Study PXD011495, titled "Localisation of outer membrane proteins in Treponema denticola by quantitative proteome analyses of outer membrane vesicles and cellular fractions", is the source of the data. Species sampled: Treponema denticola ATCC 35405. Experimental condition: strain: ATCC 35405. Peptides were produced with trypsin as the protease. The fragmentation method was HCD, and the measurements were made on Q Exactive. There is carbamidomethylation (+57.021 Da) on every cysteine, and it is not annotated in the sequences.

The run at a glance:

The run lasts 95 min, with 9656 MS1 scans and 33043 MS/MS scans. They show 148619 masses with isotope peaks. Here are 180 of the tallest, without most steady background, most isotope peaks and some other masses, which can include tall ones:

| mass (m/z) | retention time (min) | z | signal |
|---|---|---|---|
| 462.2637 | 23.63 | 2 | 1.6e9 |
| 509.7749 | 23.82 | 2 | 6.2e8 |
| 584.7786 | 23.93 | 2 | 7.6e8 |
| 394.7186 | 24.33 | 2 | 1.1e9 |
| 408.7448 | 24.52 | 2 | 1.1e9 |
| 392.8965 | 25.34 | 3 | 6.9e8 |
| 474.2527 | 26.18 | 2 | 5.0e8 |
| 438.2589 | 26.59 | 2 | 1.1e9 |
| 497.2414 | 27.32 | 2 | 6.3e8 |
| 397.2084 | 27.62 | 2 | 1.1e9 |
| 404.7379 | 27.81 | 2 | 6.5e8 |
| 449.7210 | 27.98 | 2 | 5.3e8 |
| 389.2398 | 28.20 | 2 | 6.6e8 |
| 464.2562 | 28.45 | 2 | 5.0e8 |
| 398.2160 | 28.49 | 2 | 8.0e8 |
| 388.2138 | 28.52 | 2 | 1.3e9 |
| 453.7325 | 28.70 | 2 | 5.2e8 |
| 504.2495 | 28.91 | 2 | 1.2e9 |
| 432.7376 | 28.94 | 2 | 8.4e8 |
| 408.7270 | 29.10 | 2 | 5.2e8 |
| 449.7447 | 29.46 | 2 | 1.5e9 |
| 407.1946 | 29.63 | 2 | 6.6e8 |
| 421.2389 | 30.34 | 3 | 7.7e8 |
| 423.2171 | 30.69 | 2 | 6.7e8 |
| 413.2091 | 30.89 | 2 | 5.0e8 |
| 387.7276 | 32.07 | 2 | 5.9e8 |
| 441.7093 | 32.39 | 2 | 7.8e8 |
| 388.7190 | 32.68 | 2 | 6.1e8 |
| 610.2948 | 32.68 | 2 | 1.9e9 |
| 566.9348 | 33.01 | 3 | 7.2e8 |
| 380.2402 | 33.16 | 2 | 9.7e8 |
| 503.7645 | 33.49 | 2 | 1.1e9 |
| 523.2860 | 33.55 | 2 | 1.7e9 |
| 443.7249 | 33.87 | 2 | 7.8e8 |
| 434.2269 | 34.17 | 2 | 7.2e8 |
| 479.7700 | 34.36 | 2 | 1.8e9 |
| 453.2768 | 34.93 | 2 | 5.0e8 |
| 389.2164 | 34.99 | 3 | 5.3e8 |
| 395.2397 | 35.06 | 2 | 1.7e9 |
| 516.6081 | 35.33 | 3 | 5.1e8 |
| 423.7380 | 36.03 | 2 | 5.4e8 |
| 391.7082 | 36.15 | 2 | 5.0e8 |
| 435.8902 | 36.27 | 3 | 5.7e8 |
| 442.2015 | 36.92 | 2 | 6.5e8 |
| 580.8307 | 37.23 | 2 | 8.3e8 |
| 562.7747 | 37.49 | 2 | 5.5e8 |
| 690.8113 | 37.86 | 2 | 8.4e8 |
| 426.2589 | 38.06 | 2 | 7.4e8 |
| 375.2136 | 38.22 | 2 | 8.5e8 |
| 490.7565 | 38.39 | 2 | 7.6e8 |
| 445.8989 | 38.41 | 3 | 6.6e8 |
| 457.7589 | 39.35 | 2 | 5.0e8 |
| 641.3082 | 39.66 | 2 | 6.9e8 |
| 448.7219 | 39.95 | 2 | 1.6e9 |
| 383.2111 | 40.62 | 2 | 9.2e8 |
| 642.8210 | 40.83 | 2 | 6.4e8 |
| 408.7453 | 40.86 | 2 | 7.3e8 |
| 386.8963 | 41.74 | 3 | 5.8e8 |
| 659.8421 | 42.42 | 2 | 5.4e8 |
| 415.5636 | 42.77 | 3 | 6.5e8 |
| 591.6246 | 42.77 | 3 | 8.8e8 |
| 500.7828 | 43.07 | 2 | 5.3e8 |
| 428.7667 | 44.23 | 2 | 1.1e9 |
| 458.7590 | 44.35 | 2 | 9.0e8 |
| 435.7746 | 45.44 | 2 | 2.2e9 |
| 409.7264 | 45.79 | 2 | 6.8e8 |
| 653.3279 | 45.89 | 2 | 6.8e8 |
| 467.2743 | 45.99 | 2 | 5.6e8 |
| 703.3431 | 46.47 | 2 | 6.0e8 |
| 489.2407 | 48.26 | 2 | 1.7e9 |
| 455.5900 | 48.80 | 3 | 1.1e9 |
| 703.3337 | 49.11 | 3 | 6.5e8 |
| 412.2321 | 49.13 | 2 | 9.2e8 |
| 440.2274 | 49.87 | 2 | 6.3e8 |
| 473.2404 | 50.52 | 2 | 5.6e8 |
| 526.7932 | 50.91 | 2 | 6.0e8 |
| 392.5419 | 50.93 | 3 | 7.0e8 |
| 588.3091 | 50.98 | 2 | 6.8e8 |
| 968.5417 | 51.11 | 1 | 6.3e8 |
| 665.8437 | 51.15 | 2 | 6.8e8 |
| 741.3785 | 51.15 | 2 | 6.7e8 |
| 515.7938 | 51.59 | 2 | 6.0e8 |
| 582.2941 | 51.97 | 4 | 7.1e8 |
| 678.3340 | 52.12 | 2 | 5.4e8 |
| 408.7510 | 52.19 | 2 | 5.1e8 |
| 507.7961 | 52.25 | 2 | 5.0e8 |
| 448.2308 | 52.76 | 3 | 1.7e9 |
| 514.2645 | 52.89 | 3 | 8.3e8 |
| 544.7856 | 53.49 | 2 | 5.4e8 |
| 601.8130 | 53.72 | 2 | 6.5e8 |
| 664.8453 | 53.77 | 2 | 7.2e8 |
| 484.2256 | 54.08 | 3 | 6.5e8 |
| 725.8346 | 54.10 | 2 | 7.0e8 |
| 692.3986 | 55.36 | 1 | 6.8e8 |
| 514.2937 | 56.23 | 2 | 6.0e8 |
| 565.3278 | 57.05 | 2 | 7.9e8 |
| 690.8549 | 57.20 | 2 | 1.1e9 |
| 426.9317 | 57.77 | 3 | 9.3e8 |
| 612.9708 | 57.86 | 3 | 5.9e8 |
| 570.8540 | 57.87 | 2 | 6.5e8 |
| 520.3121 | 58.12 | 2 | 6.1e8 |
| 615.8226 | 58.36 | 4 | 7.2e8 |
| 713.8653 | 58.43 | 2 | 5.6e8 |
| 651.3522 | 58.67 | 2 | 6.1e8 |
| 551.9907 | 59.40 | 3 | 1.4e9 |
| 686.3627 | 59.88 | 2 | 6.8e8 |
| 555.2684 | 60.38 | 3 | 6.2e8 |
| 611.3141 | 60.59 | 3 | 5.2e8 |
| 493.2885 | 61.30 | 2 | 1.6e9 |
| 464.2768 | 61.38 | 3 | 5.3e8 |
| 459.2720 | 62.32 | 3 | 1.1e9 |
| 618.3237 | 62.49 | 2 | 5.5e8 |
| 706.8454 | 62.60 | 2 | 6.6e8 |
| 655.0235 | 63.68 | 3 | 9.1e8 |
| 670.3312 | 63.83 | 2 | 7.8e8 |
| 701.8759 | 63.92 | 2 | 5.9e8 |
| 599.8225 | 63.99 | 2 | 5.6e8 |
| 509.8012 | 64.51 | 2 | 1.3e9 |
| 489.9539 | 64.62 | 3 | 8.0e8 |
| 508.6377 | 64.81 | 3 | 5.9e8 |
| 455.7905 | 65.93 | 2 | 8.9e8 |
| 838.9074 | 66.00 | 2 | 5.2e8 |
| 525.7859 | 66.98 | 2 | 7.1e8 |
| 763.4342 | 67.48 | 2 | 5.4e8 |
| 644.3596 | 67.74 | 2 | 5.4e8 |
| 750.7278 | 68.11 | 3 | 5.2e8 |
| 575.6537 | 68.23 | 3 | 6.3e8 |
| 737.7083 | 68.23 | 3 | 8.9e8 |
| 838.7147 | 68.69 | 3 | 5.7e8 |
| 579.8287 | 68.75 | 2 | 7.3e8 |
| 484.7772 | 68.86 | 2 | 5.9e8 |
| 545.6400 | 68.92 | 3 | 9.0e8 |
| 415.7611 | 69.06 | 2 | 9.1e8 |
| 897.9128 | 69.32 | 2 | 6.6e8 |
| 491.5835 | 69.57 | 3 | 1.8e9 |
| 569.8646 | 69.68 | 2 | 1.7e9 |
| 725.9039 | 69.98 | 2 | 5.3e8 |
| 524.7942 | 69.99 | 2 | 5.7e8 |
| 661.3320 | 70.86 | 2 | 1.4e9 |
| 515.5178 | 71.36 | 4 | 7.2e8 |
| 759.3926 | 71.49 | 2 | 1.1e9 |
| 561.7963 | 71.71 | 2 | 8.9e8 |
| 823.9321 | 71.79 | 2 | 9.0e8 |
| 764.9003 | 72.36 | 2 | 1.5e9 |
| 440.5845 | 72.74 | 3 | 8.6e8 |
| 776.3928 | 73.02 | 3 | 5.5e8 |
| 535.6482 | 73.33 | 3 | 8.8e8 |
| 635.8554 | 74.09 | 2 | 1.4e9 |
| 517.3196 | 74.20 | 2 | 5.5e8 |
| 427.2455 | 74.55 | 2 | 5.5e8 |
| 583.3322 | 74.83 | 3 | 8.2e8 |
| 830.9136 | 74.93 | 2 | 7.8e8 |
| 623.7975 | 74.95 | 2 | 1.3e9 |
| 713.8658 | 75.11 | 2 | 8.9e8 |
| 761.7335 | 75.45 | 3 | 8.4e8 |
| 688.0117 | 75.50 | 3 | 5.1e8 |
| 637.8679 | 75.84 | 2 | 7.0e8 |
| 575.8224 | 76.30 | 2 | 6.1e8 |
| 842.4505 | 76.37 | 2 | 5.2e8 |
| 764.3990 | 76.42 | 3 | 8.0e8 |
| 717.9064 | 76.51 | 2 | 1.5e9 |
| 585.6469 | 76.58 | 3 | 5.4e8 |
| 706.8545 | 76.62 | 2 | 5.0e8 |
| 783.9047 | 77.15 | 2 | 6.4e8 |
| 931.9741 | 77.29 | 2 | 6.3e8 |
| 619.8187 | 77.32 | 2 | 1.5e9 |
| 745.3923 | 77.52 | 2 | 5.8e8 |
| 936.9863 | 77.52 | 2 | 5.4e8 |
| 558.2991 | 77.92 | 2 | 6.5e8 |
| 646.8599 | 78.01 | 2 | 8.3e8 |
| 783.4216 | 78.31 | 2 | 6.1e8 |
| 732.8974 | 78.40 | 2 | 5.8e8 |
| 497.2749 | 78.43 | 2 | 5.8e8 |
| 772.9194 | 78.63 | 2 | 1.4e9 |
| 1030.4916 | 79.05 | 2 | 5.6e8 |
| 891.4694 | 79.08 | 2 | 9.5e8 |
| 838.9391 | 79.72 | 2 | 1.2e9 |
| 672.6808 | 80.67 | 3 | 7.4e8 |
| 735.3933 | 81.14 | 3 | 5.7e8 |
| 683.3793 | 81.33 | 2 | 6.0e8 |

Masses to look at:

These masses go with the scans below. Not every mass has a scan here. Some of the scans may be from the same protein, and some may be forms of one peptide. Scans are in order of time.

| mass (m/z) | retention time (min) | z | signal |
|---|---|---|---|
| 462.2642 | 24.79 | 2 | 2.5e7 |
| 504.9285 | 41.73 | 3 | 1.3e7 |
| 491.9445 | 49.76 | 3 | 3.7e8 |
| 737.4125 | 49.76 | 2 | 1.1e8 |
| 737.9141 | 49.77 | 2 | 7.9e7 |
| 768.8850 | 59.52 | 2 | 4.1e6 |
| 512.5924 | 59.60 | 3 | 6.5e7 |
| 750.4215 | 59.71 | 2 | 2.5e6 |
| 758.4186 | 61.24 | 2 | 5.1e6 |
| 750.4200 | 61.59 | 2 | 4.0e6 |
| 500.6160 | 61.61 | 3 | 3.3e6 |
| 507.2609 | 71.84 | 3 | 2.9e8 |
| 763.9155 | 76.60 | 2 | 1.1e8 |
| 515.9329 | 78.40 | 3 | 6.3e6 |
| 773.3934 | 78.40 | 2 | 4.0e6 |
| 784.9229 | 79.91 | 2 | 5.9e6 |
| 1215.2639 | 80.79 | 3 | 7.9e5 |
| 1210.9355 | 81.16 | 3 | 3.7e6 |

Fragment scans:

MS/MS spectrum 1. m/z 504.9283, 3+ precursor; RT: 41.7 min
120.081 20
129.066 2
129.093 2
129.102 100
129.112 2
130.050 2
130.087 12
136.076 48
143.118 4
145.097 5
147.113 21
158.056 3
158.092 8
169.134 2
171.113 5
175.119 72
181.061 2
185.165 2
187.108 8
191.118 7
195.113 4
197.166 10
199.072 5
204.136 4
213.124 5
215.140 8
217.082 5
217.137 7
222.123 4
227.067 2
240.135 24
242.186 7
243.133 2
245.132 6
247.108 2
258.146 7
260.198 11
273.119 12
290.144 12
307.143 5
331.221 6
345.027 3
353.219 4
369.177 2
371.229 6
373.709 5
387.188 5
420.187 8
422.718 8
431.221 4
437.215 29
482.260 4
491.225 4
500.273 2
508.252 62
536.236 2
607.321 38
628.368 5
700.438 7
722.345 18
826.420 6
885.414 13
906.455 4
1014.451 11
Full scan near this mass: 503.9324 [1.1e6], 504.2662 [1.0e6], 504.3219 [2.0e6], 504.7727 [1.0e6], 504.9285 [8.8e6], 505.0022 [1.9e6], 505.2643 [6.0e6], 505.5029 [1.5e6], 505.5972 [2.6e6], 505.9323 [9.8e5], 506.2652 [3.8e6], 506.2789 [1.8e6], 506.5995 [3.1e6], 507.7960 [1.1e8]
Possible sequences:
  KLEKEYDVAFDR (prob. 99%)
Protein: Probable glycine dehydrogenase (decarboxylating) subunit 2 (gcvPB, P62031)
What each peak is:
m/z 120.081: imm(F)
m/z 129.112: imm(R)
m/z 136.076: imm(Y)
m/z 143.118: int VA-28
m/z 158.092: y(1)-17
m/z 171.113: int VA
m/z 175.119: y(1)
m/z 215.140: int LE-28
m/z 240.135: int EK-18
m/z 242.186: b(2)
m/z 243.133: int LE
m/z 258.146: int EK
m/z 273.119: y(2)-17
m/z 290.144: y(2)
m/z 353.219: b(3)-18
m/z 369.177: int EKE-18
m/z 371.229: b(3)
m/z 387.188: int EKE
m/z 420.187: y(3)-17
m/z 437.215: y(3)
m/z 491.225: y(4)-17
m/z 500.273: int LEKE
m/z 508.252: y(4)
m/z 536.236: int KEYD
m/z 607.321: y(5)
m/z 628.368: b(5)
m/z 722.345: y(6)
m/z 885.414: y(7)
m/z 906.455: b(7)
m/z 1014.451: y(8)

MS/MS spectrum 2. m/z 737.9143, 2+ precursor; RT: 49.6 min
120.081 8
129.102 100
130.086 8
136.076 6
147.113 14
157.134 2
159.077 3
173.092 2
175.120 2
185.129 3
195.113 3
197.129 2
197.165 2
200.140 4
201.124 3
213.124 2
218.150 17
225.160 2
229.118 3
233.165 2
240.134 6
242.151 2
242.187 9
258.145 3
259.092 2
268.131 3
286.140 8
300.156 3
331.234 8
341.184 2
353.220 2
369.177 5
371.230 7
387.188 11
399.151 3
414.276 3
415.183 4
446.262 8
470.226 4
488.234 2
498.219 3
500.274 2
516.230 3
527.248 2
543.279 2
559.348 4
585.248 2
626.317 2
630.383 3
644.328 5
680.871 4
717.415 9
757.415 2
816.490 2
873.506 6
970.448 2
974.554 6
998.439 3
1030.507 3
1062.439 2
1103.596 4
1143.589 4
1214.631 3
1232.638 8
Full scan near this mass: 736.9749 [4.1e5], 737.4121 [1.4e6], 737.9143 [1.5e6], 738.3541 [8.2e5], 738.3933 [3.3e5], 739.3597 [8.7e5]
Possible sequences:
  IKEETGVSALDIAK isolated at M+1 (prob. 99%)
Protein: Probable glycine dehydrogenase (decarboxylating) subunit 2 (gcvPB, P62031)
What each peak is:
m/z 129.102: y(1)-18
m/z 130.086: y(1)-17
m/z 147.113: y(1)
m/z 200.140: y(2)-18
m/z 201.124: y(2)-17
m/z 218.150: y(2)
m/z 225.160: b(2)-17
m/z 240.134: int TGV-18
m/z 242.187: b(2)
m/z 258.145: int TGV
m/z 300.156: int ALD
m/z 331.234: y(3)
m/z 353.220: b(3)-18
m/z 369.177: int KEE-18
m/z 371.230: b(3)
m/z 387.188: int KEE
m/z 446.262: y(4)
m/z 488.234: int KEET
m/z 500.274: b(4)
m/z 559.348: y(5)
m/z 630.383: y(6)
m/z 680.871: y(13)^2+
m/z 717.415: y(7)
m/z 757.415: b(7)
m/z 816.490: y(8)
m/z 873.506: y(9)
m/z 974.554: y(10)
m/z 1103.596: y(11)
m/z 1143.589: b(11)
m/z 1214.631: y(12)-18
m/z 1232.638: y(12)

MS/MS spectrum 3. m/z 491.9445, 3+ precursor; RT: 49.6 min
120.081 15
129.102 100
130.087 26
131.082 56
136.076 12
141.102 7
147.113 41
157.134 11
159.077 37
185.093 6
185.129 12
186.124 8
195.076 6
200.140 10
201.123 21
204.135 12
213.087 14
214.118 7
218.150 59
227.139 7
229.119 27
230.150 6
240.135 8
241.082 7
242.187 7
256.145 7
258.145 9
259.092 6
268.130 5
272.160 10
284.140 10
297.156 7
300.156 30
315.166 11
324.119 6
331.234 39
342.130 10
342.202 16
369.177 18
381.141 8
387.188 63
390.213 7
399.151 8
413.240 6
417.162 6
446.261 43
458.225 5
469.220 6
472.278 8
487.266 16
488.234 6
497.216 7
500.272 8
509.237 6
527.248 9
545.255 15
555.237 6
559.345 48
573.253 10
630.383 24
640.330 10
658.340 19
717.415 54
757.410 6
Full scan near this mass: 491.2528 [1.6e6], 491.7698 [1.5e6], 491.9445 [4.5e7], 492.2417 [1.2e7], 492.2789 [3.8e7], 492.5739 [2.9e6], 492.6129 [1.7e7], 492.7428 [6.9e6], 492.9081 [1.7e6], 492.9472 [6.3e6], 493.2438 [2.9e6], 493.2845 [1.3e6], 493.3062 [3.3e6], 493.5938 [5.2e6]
Possible sequences:
  IKEETGVSALDIAK (prob. 99%)
Protein: Probable glycine dehydrogenase (decarboxylating) subunit 2 (gcvPB, P62031)
What each peak is:
m/z 129.102: y(1)-18
m/z 130.087: y(1)-17
m/z 147.113: y(1)
m/z 200.140: y(2)-18
m/z 201.123: y(2)-17
m/z 218.150: y(2)
m/z 240.135: int TGV-18
m/z 242.187: b(2)
m/z 258.145: int TGV
m/z 272.160: int SAL
m/z 300.156: int ALD
m/z 315.166: int GVSA
m/z 331.234: y(3)
m/z 342.202: int LDI
m/z 369.177: int KEE-18
m/z 387.188: int KEE
m/z 413.240: int ALDI
m/z 417.162: int EETG
m/z 446.261: y(4)
m/z 472.278: a(4)
m/z 488.234: int KEET
m/z 500.272: b(4)
m/z 559.345: y(5)
m/z 630.383: y(6)
m/z 640.330: b(6)-18
m/z 658.340: b(6)
m/z 717.415: y(7)
m/z 757.410: b(7)

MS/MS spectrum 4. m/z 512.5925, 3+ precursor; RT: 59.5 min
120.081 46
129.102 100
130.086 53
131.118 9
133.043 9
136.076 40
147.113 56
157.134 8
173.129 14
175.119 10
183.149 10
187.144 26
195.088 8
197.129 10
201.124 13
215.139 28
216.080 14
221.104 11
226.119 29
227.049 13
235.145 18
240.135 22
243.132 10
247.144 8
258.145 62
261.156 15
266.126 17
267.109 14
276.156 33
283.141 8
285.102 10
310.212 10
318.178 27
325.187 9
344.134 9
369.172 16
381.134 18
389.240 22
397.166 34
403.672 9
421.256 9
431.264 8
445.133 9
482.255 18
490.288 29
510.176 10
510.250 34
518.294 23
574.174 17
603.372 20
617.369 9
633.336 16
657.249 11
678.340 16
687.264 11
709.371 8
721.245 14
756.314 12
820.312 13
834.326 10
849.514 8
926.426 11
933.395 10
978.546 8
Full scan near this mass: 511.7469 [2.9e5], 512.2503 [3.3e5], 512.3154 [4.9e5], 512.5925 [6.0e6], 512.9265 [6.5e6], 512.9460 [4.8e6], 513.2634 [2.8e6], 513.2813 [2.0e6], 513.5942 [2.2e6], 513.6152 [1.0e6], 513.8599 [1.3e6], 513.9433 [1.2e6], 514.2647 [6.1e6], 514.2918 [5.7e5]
Possible sequences:
  ICM[Oxidation]HEFVLTLEK (prob. 99%)
Protein: Probable glycine dehydrogenase (decarboxylating) subunit 2 (gcvPB, P62031)
What each peak is:
m/z 120.081: imm(F)
m/z 129.102: y(1)-18
m/z 130.086: y(1)-17
m/z 133.043: imm(C(cam))
m/z 147.113: y(1)
m/z 258.145: y(2)-18
m/z 276.156: y(2)
m/z 344.134: b(5)^2+
m/z 389.240: y(3)
m/z 445.133: int CM[Oxidation]H
m/z 490.288: y(4)
m/z 574.174: int CM[Oxidation]HE
m/z 603.372: y(5)
m/z 687.264: b(5)
m/z 834.326: b(6)
m/z 849.514: y(7)
m/z 933.395: b(7)
m/z 978.546: y(8)

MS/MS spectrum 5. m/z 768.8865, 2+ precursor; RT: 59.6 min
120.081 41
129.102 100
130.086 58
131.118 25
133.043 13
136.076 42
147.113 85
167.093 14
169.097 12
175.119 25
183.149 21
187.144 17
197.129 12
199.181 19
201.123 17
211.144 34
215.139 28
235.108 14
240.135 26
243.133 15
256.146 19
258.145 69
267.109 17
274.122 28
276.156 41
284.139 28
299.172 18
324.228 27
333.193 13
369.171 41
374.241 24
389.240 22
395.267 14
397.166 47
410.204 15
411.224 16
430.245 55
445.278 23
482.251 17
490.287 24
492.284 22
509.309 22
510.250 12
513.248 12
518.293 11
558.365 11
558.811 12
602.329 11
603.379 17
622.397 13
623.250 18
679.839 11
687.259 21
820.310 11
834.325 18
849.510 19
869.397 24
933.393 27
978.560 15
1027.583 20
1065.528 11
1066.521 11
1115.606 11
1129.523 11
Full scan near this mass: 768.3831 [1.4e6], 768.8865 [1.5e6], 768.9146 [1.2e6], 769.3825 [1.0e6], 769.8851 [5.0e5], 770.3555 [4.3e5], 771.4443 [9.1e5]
Possible sequences:
  ICM[Oxidation]HEFVLTLEK isolated at M+1 (prob. 99%)
Protein: Probable glycine dehydrogenase (decarboxylating) subunit 2 (gcvPB, P62031)
What each peak is:
m/z 120.081: imm(F)
m/z 129.102: y(1)-18
m/z 130.086: y(1)-17
m/z 133.043: imm(C(cam))
m/z 147.113: y(1)
m/z 258.145: y(2)-18
m/z 274.122: b(2)
m/z 276.156: y(2)
m/z 389.240: y(3)
m/z 490.287: y(4)
m/z 513.248: int HEFV
m/z 603.379: y(5)
m/z 687.259: b(5)
m/z 834.325: b(6)
m/z 849.510: y(7)
m/z 869.397: b(7)-64
m/z 933.393: b(7)
m/z 978.560: y(8)
m/z 1115.606: y(9)
m/z 1129.523: b(9)-18

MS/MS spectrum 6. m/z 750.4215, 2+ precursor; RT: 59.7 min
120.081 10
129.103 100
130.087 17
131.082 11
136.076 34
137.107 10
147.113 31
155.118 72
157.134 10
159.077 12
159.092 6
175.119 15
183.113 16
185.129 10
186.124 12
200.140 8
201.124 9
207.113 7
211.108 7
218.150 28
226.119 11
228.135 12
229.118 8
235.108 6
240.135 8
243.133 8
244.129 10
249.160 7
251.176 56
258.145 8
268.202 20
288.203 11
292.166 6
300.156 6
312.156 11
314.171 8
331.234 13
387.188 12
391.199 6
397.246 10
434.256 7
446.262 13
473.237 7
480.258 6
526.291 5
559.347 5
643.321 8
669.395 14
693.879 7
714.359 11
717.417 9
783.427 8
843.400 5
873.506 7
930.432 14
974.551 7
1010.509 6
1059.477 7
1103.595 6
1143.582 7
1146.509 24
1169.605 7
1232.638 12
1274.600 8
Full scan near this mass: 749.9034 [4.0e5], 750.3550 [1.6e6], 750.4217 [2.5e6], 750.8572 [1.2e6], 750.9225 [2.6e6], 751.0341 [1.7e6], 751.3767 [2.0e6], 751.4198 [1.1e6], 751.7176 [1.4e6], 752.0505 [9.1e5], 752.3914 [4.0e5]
Relative to scan 3, the neutral mass is about 26.02 Da heavier. The peaks in common include scan 3's y(1), y(2), y(3), y(4), y(5) and y(7). Moved by the same mass: that scan's b(2) to 268.202, b(4) to 526.291, b(7) to 783.427.
Possible sequences:
  [Delta:H(2)C(2)]-IKEETGVSALDIAK (prob. 90%)
Protein: Probable glycine dehydrogenase (decarboxylating) subunit 2 (gcvPB, P62031)
What each peak is:
m/z 129.103: y(1)-18
m/z 130.087: y(1)-17
m/z 147.113: y(1)
m/z 200.140: y(2)-18
m/z 201.124: y(2)-17
m/z 218.150: y(2)
m/z 226.119: int GVS-18
m/z 240.135: int TGV-18
m/z 244.129: int GVS
m/z 251.176: b(2)-17
m/z 258.145: int TGV
m/z 268.202: b(2)
m/z 300.156: int ALD
m/z 331.234: y(3)
m/z 387.188: int KEE
m/z 397.246: b(3)
m/z 446.262: y(4)
m/z 526.291: b(4)
m/z 559.347: y(5)
m/z 717.417: y(7)
m/z 783.427: b(7)
m/z 873.506: y(9)
m/z 974.551: y(10)
m/z 1103.595: y(11)
m/z 1169.605: b(11)
m/z 1232.638: y(12)

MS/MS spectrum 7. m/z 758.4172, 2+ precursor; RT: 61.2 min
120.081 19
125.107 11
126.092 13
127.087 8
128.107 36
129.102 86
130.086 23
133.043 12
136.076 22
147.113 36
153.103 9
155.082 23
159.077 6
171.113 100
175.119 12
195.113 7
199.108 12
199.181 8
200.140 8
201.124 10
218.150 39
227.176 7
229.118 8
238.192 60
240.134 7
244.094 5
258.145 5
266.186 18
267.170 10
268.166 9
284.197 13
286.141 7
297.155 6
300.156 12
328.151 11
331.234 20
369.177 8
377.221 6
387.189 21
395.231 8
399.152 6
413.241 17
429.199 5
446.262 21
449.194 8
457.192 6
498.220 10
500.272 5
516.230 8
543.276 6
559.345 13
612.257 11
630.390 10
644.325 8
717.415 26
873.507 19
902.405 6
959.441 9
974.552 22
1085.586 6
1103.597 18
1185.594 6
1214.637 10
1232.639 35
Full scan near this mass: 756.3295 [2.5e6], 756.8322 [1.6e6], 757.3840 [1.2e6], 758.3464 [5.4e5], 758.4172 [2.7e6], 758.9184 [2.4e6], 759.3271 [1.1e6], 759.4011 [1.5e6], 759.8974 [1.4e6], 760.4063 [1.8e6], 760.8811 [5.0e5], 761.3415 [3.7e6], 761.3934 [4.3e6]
Against scan 3, the neutral mass is about 42.01 Da heavier. The peaks in common include scan 3's y(1), y(2), y(3), y(4), y(5), y(6) and y(7). Shifted by that mass: scan 3's b(2) to 284.197.
Possible sequences:
  [Acetyl]-IKEETGVSALDIAK (prob. 90%)
Protein: Probable glycine dehydrogenase (decarboxylating) subunit 2 (gcvPB, P62031)
What each peak is:
m/z 128.107: a(1)
m/z 129.102: y(1)-18
m/z 130.086: y(1)-17
m/z 147.113: y(1)
m/z 159.077: int TG
m/z 200.140: y(2)-18
m/z 201.124: y(2)-17
m/z 218.150: y(2)
m/z 229.118: int LD
m/z 240.134: int KE-18
m/z 258.145: int KE
m/z 266.186: b(2)-18
m/z 267.170: b(2)-17
m/z 284.197: b(2)
m/z 300.156: int ALD
m/z 331.234: y(3)
m/z 369.177: int KEE-18
m/z 387.189: int KEE
m/z 395.231: b(3)-18
m/z 413.241: b(3)
m/z 446.262: y(4)
m/z 559.345: y(5)
m/z 630.390: y(6)
m/z 717.415: y(7)
m/z 873.507: y(9)
m/z 974.552: y(10)
m/z 1085.586: y(11)-18
m/z 1103.597: y(11)
m/z 1185.594: b(11)
m/z 1214.637: y(12)-18
m/z 1232.639: y(12)

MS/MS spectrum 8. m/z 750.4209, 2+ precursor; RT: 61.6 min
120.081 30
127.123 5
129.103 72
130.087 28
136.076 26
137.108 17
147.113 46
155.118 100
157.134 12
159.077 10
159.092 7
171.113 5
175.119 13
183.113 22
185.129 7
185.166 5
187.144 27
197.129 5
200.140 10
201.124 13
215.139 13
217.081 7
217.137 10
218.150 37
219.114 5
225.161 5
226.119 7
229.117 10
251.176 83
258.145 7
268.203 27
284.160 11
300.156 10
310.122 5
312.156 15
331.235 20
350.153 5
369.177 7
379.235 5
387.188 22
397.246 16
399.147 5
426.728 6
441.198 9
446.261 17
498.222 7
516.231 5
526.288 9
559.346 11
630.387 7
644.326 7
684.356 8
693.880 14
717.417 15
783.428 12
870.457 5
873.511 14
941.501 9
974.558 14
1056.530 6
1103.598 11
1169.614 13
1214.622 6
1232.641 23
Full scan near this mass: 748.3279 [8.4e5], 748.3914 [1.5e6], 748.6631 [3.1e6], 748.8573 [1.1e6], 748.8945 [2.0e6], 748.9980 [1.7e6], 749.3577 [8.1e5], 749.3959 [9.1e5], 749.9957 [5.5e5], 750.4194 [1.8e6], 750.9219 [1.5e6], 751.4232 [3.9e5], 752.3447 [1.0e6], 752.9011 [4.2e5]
The same precursor as scan 6, but 2 min later. The peaks in common include that scan's y(3), y(4), y(5), y(7), y(9), y(10), y(11) and y(12).
Possible sequences:
  [Delta:H(2)C(2)]-IKEETGVSALDIAK (prob. 85%)
Protein: Probable glycine dehydrogenase (decarboxylating) subunit 2 (gcvPB, P62031)
What each peak is:
m/z 129.103: y(1)-18
m/z 130.087: y(1)-17
m/z 147.113: y(1)
m/z 157.134: int AL-28
m/z 159.077: int TG
m/z 185.129: int AL
m/z 200.140: y(2)-18
m/z 201.124: y(2)-17
m/z 218.150: y(2)
m/z 229.117: int LD
m/z 251.176: b(2)-17
m/z 258.145: int KE
m/z 268.203: b(2)
m/z 300.156: int ALD
m/z 331.235: y(3)
m/z 369.177: int KEE-18
m/z 379.235: b(3)-18
m/z 387.188: int KEE
m/z 397.246: b(3)
m/z 426.728: b(8)-18^2+
m/z 446.261: y(4)
m/z 526.288: b(4)
m/z 559.346: y(5)
m/z 630.387: y(6)
m/z 684.356: b(6)
m/z 717.417: y(7)
m/z 783.428: b(7)
m/z 870.457: b(8)
m/z 873.511: y(9)
m/z 941.501: b(9)
m/z 974.558: y(10)
m/z 1103.598: y(11)
m/z 1169.614: b(11)
m/z 1214.622: y(12)-18
m/z 1232.641: y(12)

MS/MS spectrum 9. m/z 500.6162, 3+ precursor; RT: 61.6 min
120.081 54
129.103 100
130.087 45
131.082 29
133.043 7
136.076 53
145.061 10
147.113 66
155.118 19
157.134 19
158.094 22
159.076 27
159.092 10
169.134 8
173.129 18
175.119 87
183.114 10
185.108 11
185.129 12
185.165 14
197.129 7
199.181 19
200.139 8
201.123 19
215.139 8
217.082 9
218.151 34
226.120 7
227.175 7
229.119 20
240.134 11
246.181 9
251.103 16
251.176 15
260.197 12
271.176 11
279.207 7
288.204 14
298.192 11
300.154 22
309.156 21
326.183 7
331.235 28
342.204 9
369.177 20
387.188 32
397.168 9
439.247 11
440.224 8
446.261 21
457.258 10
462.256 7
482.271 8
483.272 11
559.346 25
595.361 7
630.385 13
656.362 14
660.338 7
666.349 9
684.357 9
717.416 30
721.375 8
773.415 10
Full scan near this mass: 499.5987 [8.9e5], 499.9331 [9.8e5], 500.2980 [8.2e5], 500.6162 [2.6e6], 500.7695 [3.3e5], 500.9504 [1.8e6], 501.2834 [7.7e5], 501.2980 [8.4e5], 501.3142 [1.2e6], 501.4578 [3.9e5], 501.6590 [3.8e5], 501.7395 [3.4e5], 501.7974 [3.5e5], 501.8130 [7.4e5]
Same neutral mass as scan 8, at another charge and at about the same time. The peaks in common include that scan's b(6), y(1), y(2), y(3), y(4), y(5), y(6) and y(7).
Possible sequences:
  [Delta:H(2)C(2)]-IKEETGVSALDIAK (prob. 85%)
Protein: Probable glycine dehydrogenase (decarboxylating) subunit 2 (gcvPB, P62031)
What each peak is:
m/z 129.103: y(1)-18
m/z 130.087: y(1)-17
m/z 147.113: y(1)
m/z 200.139: y(2)-18
m/z 201.123: y(2)-17
m/z 218.151: y(2)
m/z 251.176: b(2)-17
m/z 300.154: int ALD
m/z 331.235: y(3)
m/z 342.204: int LDI
m/z 369.177: int KEE-18
m/z 387.188: int KEE
m/z 446.261: y(4)
m/z 559.346: y(5)
m/z 630.385: y(6)
m/z 656.362: a(6)
m/z 666.349: b(6)-18
m/z 684.357: b(6)
m/z 717.416: y(7)

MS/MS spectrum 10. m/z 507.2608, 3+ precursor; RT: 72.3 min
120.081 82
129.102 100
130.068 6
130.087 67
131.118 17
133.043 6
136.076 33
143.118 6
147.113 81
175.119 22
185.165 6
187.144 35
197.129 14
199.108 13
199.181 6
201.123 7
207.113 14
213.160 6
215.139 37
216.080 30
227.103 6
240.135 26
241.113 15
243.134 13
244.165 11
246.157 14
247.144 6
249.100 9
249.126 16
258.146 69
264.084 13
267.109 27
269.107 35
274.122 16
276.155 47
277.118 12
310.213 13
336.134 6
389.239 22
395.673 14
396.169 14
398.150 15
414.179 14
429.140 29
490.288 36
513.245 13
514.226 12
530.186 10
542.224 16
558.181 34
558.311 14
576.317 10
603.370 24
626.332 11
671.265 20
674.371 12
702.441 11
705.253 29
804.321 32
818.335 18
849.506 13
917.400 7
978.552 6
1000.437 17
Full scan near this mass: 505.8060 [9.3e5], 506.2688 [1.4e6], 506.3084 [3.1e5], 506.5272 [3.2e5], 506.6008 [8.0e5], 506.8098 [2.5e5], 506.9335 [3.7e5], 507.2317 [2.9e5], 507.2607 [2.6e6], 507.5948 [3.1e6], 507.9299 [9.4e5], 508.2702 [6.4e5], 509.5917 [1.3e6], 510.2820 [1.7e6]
Compared with scan 4, the neutral mass is about 16.00 Da lighter. The peaks in common include scan 4's y(1), y(2), y(3), y(4), y(5), y(7) and y(8). Shifted by that mass, divided by the ion's charge: scan 4's b(5) to 671.265, b(5)^2+ to 336.134, b(6) to 818.335, b(7) to 917.400.
Possible sequences:
  ICMHEFVLTLEK (prob. 99%)
Protein: Probable glycine dehydrogenase (decarboxylating) subunit 2 (gcvPB, P62031)
What each peak is:
m/z 120.081: imm(F)
m/z 129.102: y(1)-18
m/z 130.068: y(2)-17^2+
m/z 130.087: y(1)-17
m/z 133.043: imm(C(cam))
m/z 147.113: y(1)
m/z 185.165: int VL-28
m/z 187.144: int LT-28
m/z 197.129: int LT-18
m/z 213.160: int VL
m/z 215.139: int LT
m/z 241.113: int MH-28
m/z 243.134: int LE
m/z 247.144: int FV
m/z 249.100: int HE-18
m/z 258.146: y(2)-18
m/z 267.109: int HE
m/z 269.107: int MH
m/z 274.122: b(2)
m/z 276.155: y(2)
m/z 277.118: int EF
m/z 336.134: b(5)^2+
m/z 389.239: y(3)
m/z 396.169: int HEF-18
m/z 398.150: int MHE
m/z 414.179: int HEF
m/z 429.140: int CMH
m/z 490.288: y(4)
m/z 513.245: int HEFV
m/z 514.226: a(4)
m/z 542.224: b(4)
m/z 558.181: int CMHE
m/z 558.311: y(9)^2+
m/z 603.370: y(5)
m/z 671.265: b(5)
m/z 702.441: y(6)
m/z 818.335: b(6)
m/z 849.506: y(7)
m/z 917.400: b(7)
m/z 978.552: y(8)

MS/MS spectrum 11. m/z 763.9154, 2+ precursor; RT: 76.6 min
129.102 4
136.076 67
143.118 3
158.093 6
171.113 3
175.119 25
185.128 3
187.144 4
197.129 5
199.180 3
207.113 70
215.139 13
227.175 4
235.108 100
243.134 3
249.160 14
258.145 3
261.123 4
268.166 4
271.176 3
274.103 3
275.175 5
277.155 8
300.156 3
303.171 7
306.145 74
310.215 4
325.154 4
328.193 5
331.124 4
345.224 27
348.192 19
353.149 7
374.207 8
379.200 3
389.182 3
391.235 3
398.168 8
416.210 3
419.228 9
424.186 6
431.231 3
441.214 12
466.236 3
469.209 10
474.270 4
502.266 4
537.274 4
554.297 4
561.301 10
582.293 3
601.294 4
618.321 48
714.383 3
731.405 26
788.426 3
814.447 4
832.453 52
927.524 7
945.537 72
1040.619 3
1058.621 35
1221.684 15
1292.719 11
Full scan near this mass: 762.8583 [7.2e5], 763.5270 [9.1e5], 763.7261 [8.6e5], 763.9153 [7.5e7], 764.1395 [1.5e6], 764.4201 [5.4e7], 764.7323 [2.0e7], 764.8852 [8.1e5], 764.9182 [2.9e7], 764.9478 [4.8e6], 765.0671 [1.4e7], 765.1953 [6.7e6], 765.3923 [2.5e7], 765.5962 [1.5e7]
Possible sequences:
  AYAYILTLGSEGIR (prob. 99%)
Protein: Probable glycine dehydrogenase (decarboxylating) subunit 2 (gcvPB, P62031)
What each peak is:
m/z 136.076: imm(Y)
m/z 143.118: int LG-28
m/z 158.093: y(1)-17
m/z 171.113: int LG
m/z 175.119: y(1)
m/z 187.144: int LT-28
m/z 197.129: int LT-18
m/z 199.180: int IL-28
m/z 207.113: a(2)
m/z 215.139: int LT
m/z 227.175: int IL
m/z 235.108: b(2)
m/z 249.160: int YI-28
m/z 258.145: int LGS
m/z 271.176: y(2)-17
m/z 274.103: int GSE
m/z 277.155: int YI
m/z 300.156: int EGI
m/z 306.145: b(3)
m/z 331.124: int GSEG
m/z 345.224: y(3)
m/z 348.192: int AYI
m/z 398.168: int YAY
m/z 441.214: a(4)
m/z 469.209: b(4)
m/z 474.270: y(4)
m/z 554.297: a(5)
m/z 561.301: y(5)
m/z 582.293: b(5)
m/z 601.294: y(6)-17
m/z 618.321: y(6)
m/z 714.383: y(7)-17
m/z 731.405: y(7)
m/z 814.447: y(8)-18
m/z 832.453: y(8)
m/z 927.524: y(9)-18
m/z 945.537: y(9)
m/z 1040.619: y(10)-18
m/z 1058.621: y(10)
m/z 1221.684: y(11)
m/z 1292.719: y(12)

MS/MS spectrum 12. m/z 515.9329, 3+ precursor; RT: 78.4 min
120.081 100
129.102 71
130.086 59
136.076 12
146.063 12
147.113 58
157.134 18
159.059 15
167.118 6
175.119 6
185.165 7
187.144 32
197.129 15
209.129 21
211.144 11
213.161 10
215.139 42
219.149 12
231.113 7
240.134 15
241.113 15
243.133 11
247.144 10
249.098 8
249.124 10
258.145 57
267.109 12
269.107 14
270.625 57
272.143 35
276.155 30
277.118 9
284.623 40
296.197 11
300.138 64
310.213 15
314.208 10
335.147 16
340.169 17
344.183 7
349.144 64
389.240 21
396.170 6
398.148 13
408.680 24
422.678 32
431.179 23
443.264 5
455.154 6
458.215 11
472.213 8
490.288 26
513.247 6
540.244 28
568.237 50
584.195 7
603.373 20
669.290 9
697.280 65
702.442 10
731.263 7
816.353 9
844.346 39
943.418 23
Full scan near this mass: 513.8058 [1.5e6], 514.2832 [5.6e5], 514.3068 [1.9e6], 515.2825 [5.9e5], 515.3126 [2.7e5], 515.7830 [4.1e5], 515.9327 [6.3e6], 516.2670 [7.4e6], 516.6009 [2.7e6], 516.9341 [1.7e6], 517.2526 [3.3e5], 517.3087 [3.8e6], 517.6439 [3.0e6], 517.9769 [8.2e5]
Against scan 10, the neutral mass is about 26.02 Da heavier. Recurring here: that scan's y(1), y(2), y(3), y(4), y(5) and y(6). Moved by the same mass, divided by the ion's charge: that scan's b(2) to 300.138, b(4) to 568.237, b(5) to 697.280, b(5)^2+ to 349.144, b(6) to 844.346.
Possible sequences:
  [Delta:H(2)C(2)]-ICMHEFVLTLEK (prob. 90%)
Protein: Probable glycine dehydrogenase (decarboxylating) subunit 2 (gcvPB, P62031)
What each peak is:
m/z 120.081: imm(F)
m/z 129.102: y(1)-18
m/z 130.086: y(1)-17
m/z 147.113: y(1)
m/z 185.165: int VL-28
m/z 187.144: int LT-28
m/z 197.129: int LT-18
m/z 213.161: int VL
m/z 215.139: int LT
m/z 219.149: int FV-28
m/z 241.113: int MH-28
m/z 243.133: int LE
m/z 247.144: int FV
m/z 249.098: int HE-18
m/z 249.124: int EF-28
m/z 258.145: y(2)-18
m/z 267.109: int HE
m/z 269.107: int MH
m/z 272.143: a(2)
m/z 276.155: y(2)
m/z 277.118: int EF
m/z 284.623: b(4)^2+
m/z 296.197: int VLT-18
m/z 300.138: b(2)
m/z 314.208: int VLT
m/z 344.183: int TLE
m/z 349.144: b(5)^2+
m/z 389.240: y(3)
m/z 398.148: int MHE
m/z 422.678: b(6)^2+
m/z 431.179: b(3)
m/z 472.213: b(7)^2+
m/z 490.288: y(4)
m/z 513.247: int HEFV
m/z 540.244: a(4)
m/z 568.237: b(4)
m/z 603.373: y(5)
m/z 669.290: a(5)
m/z 697.280: b(5)
m/z 702.442: y(6)
m/z 816.353: a(6)
m/z 844.346: b(6)
m/z 943.418: b(7)

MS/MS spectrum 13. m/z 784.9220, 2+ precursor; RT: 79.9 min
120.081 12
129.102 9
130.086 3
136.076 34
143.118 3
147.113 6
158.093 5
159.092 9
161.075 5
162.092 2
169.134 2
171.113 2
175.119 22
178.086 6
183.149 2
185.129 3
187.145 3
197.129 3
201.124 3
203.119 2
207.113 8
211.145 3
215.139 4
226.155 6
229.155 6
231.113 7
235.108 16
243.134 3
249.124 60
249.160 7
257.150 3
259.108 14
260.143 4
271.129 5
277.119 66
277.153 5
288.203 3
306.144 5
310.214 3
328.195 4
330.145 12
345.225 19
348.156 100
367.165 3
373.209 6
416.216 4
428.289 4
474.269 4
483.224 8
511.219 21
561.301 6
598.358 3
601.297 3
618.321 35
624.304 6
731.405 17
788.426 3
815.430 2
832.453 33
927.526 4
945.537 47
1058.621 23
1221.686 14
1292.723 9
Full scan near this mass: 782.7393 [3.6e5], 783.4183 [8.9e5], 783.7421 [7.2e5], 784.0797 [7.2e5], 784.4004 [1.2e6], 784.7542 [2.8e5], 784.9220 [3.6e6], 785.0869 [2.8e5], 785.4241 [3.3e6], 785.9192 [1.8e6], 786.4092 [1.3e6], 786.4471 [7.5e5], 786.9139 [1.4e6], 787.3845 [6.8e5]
Compared with scan 11, this peptide measures about 42.01 Da heavier. Recurring here: that scan's y(5), y(6), y(7), y(8), y(9), y(10), y(11) and y(12). Shifted by that mass: that scan's b(2) to 277.119, b(3) to 348.156, b(4) to 511.219, b(5) to 624.304.
Possible sequences:
  [Acetyl]-AYAYILTLGSEGIR (prob. 85%)
Protein: Probable glycine dehydrogenase (decarboxylating) subunit 2 (gcvPB, P62031)
What each peak is:
m/z 136.076: imm(Y)
m/z 143.118: int LG-28
m/z 158.093: y(1)-17
m/z 171.113: int LG
m/z 175.119: y(1)
m/z 187.145: int LT-28
m/z 197.129: int LT-18
m/z 207.113: int YA-28
m/z 215.139: int LT
m/z 235.108: int YA
m/z 249.124: a(2)
m/z 249.160: int YI-28
m/z 259.108: b(2)-18
m/z 277.119: b(2)
m/z 277.153: int YI
m/z 288.203: y(2)
m/z 328.195: y(3)-17
m/z 330.145: b(3)-18
m/z 345.225: y(3)
m/z 348.156: b(3)
m/z 474.269: y(4)
m/z 483.224: a(4)
m/z 511.219: b(4)
m/z 561.301: y(5)
m/z 601.297: y(6)-17
m/z 618.321: y(6)
m/z 624.304: b(5)
m/z 731.405: y(7)
m/z 815.430: y(8)-17
m/z 832.453: y(8)
m/z 927.526: y(9)-18
m/z 945.537: y(9)
m/z 1058.621: y(10)
m/z 1221.686: y(11)
m/z 1292.723: y(12)

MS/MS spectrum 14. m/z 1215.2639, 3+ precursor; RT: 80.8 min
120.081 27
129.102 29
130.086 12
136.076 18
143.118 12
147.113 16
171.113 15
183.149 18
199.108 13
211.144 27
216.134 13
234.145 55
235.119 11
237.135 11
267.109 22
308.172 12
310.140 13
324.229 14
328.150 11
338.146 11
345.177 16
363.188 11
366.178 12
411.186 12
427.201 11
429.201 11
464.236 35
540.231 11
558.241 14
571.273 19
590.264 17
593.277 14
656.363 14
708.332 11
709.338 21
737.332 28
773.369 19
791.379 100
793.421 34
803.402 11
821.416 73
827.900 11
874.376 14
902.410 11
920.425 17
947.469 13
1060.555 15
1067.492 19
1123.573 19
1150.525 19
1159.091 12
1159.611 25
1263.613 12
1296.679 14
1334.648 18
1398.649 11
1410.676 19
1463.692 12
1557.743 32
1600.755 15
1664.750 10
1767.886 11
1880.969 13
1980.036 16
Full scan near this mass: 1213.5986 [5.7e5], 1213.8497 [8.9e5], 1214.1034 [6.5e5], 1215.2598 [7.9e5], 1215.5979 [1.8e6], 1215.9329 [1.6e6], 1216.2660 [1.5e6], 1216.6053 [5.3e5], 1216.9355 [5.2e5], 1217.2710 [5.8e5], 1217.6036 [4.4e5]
Possible sequences:
  GLIDDGIHPPTMYFPLIVHEALM[Oxidation]FEPTETESK (prob. 98%)
Protein: Probable glycine dehydrogenase (decarboxylating) subunit 2 (gcvPB, P62031)
What each peak is:
m/z 120.081: imm(F)
m/z 129.102: y(1)-18
m/z 130.086: y(1)-17
m/z 136.076: imm(Y)
m/z 143.118: a(2)
m/z 147.113: y(1)
m/z 171.113: b(2)
m/z 183.149: int PL-28
m/z 199.108: int PT
m/z 211.144: int PL
m/z 216.134: y(2)-18
m/z 234.145: y(2)
m/z 235.119: int HP
m/z 237.135: int VH
m/z 267.109: int HE
m/z 308.172: int GIH
m/z 310.140: int EPT-18
m/z 324.229: int PLI
m/z 328.150: int EPT
m/z 338.146: int HEA
m/z 345.177: y(3)-18
m/z 363.188: y(3)
m/z 366.178: int VHE
m/z 427.201: int PPTM
m/z 429.201: int PTET
m/z 464.236: y(4)
m/z 558.241: int PTETE
m/z 571.273: b(6)
m/z 590.264: int PPTMY
m/z 593.277: y(5)
m/z 737.332: int PPTMYF
m/z 773.369: y(7)-18
m/z 791.379: y(7)
m/z 793.421: a(8)
m/z 803.402: b(8)-18
m/z 821.416: b(8)
m/z 827.900: b(15)^2+
m/z 902.410: y(8)-18
m/z 920.425: y(8)
m/z 1067.492: y(9)
m/z 1123.573: b(20)^2+
m/z 1150.525: y(10)-64
m/z 1159.091: b(21)^2+
m/z 1263.613: y(11)-64
m/z 1334.648: y(12)-64
m/z 1398.649: y(12)
m/z 1410.676: b(13)
m/z 1463.692: y(13)-64
m/z 1557.743: b(14)
m/z 1600.755: y(14)-64
m/z 1664.750: y(14)
m/z 1767.886: b(16)
m/z 1880.969: b(17)
m/z 1980.036: b(18)

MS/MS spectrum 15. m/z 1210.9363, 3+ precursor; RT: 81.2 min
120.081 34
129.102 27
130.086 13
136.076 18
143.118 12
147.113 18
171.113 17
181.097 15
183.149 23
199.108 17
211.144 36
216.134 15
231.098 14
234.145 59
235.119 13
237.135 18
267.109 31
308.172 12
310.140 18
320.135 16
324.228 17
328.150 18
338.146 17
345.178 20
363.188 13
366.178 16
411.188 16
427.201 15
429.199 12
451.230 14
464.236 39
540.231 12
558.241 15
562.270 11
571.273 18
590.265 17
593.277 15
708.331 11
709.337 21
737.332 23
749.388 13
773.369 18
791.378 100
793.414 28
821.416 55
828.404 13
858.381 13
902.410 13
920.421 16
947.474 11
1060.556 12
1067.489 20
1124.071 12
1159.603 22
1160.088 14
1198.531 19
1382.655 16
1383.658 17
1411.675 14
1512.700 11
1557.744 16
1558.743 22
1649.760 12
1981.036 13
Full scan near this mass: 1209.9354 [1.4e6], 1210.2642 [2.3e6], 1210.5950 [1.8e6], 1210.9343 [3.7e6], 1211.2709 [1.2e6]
Possible sequences:
  GLIDDGIHPPTMYFPLIVHEALMFEPTETESK isolated at M+3 (prob. 90%)
Protein: Probable glycine dehydrogenase (decarboxylating) subunit 2 (gcvPB, P62031)
What each peak is:
m/z 120.081: imm(F)
m/z 129.102: y(1)-18
m/z 130.086: y(1)-17
m/z 136.076: imm(Y)
m/z 143.118: a(2)
m/z 147.113: y(1)
m/z 171.113: b(2)
m/z 181.097: int PT-18
m/z 183.149: int PL-28
m/z 199.108: int PT
m/z 211.144: int PL
m/z 216.134: y(2)-18
m/z 231.098: int TE
m/z 234.145: y(2)
m/z 235.119: int HP
m/z 237.135: int VH
m/z 267.109: int HE
m/z 308.172: int GIH
m/z 310.140: int EPT-18
m/z 320.135: int HEA-18
m/z 324.228: int PLI
m/z 328.150: int EPT
m/z 338.146: int HEA
m/z 345.178: y(3)-18
m/z 363.188: y(3)
m/z 366.178: int VHE
m/z 427.201: int PPTM
m/z 429.199: int PTET
m/z 451.230: int HEAL
m/z 464.236: y(4)
m/z 558.241: int PTETE
m/z 571.273: b(6)
m/z 590.265: int PPTMY
m/z 593.277: y(5)
m/z 737.332: int PPTMYF
m/z 773.369: y(7)-18
m/z 791.378: y(7)
m/z 821.416: b(8)
m/z 902.410: y(8)-18
m/z 920.421: y(8)
m/z 1067.489: y(9)
m/z 1198.531: y(10)
m/z 1382.655: y(12)
m/z 1383.658: y(12) M+1
m/z 1557.744: b(14)
m/z 1558.743: b(14) M+1

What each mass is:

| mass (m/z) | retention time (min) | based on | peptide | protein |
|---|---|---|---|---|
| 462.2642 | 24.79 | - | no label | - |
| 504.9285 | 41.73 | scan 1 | KLEKEYDVAFDR | gcvPB |
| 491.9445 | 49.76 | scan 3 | IKEETGVSALDIAK | gcvPB |
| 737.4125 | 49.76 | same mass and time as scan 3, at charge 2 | IKEETGVSALDIAK | gcvPB |
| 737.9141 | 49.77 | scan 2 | IKEETGVSALDIAK isolated at M+1 | gcvPB |
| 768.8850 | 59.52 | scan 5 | ICM[Oxidation]HEFVLTLEK isolated at M+1 | gcvPB |
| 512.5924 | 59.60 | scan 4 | ICM[Oxidation]HEFVLTLEK | gcvPB |
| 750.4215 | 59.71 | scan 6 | [Delta:H(2)C(2)]-IKEETGVSALDIAK | gcvPB |
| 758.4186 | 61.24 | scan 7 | [Acetyl]-IKEETGVSALDIAK | gcvPB |
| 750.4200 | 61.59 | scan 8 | [Delta:H(2)C(2)]-IKEETGVSALDIAK | gcvPB |
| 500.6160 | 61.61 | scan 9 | [Delta:H(2)C(2)]-IKEETGVSALDIAK | gcvPB |
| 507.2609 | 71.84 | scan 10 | ICMHEFVLTLEK | gcvPB |
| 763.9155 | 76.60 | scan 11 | AYAYILTLGSEGIR | gcvPB |
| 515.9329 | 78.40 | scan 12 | [Delta:H(2)C(2)]-ICMHEFVLTLEK | gcvPB |
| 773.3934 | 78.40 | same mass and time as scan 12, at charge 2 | [Delta:H(2)C(2)]-ICMHEFVLTLEK | gcvPB |
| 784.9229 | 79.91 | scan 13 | [Acetyl]-AYAYILTLGSEGIR | gcvPB |
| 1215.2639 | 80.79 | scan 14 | GLIDDGIHPPTMYFPLIVHEALM[Oxidation]FEPTETESK | gcvPB |
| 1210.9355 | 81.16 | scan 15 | GLIDDGIHPPTMYFPLIVHEALMFEPTETESK isolated at M+3 | gcvPB |

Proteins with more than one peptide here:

- Scans 1, 2, 3, 4, 5, 6, 7, 8, 9, 10, 11, 12, 13, 14 and 15: 5 peptides of Probable glycine dehydrogenase (decarboxylating) subunit 2 (gcvPB, P62031). These scans cover residues 328-341 and 357-426 of its 482 residues.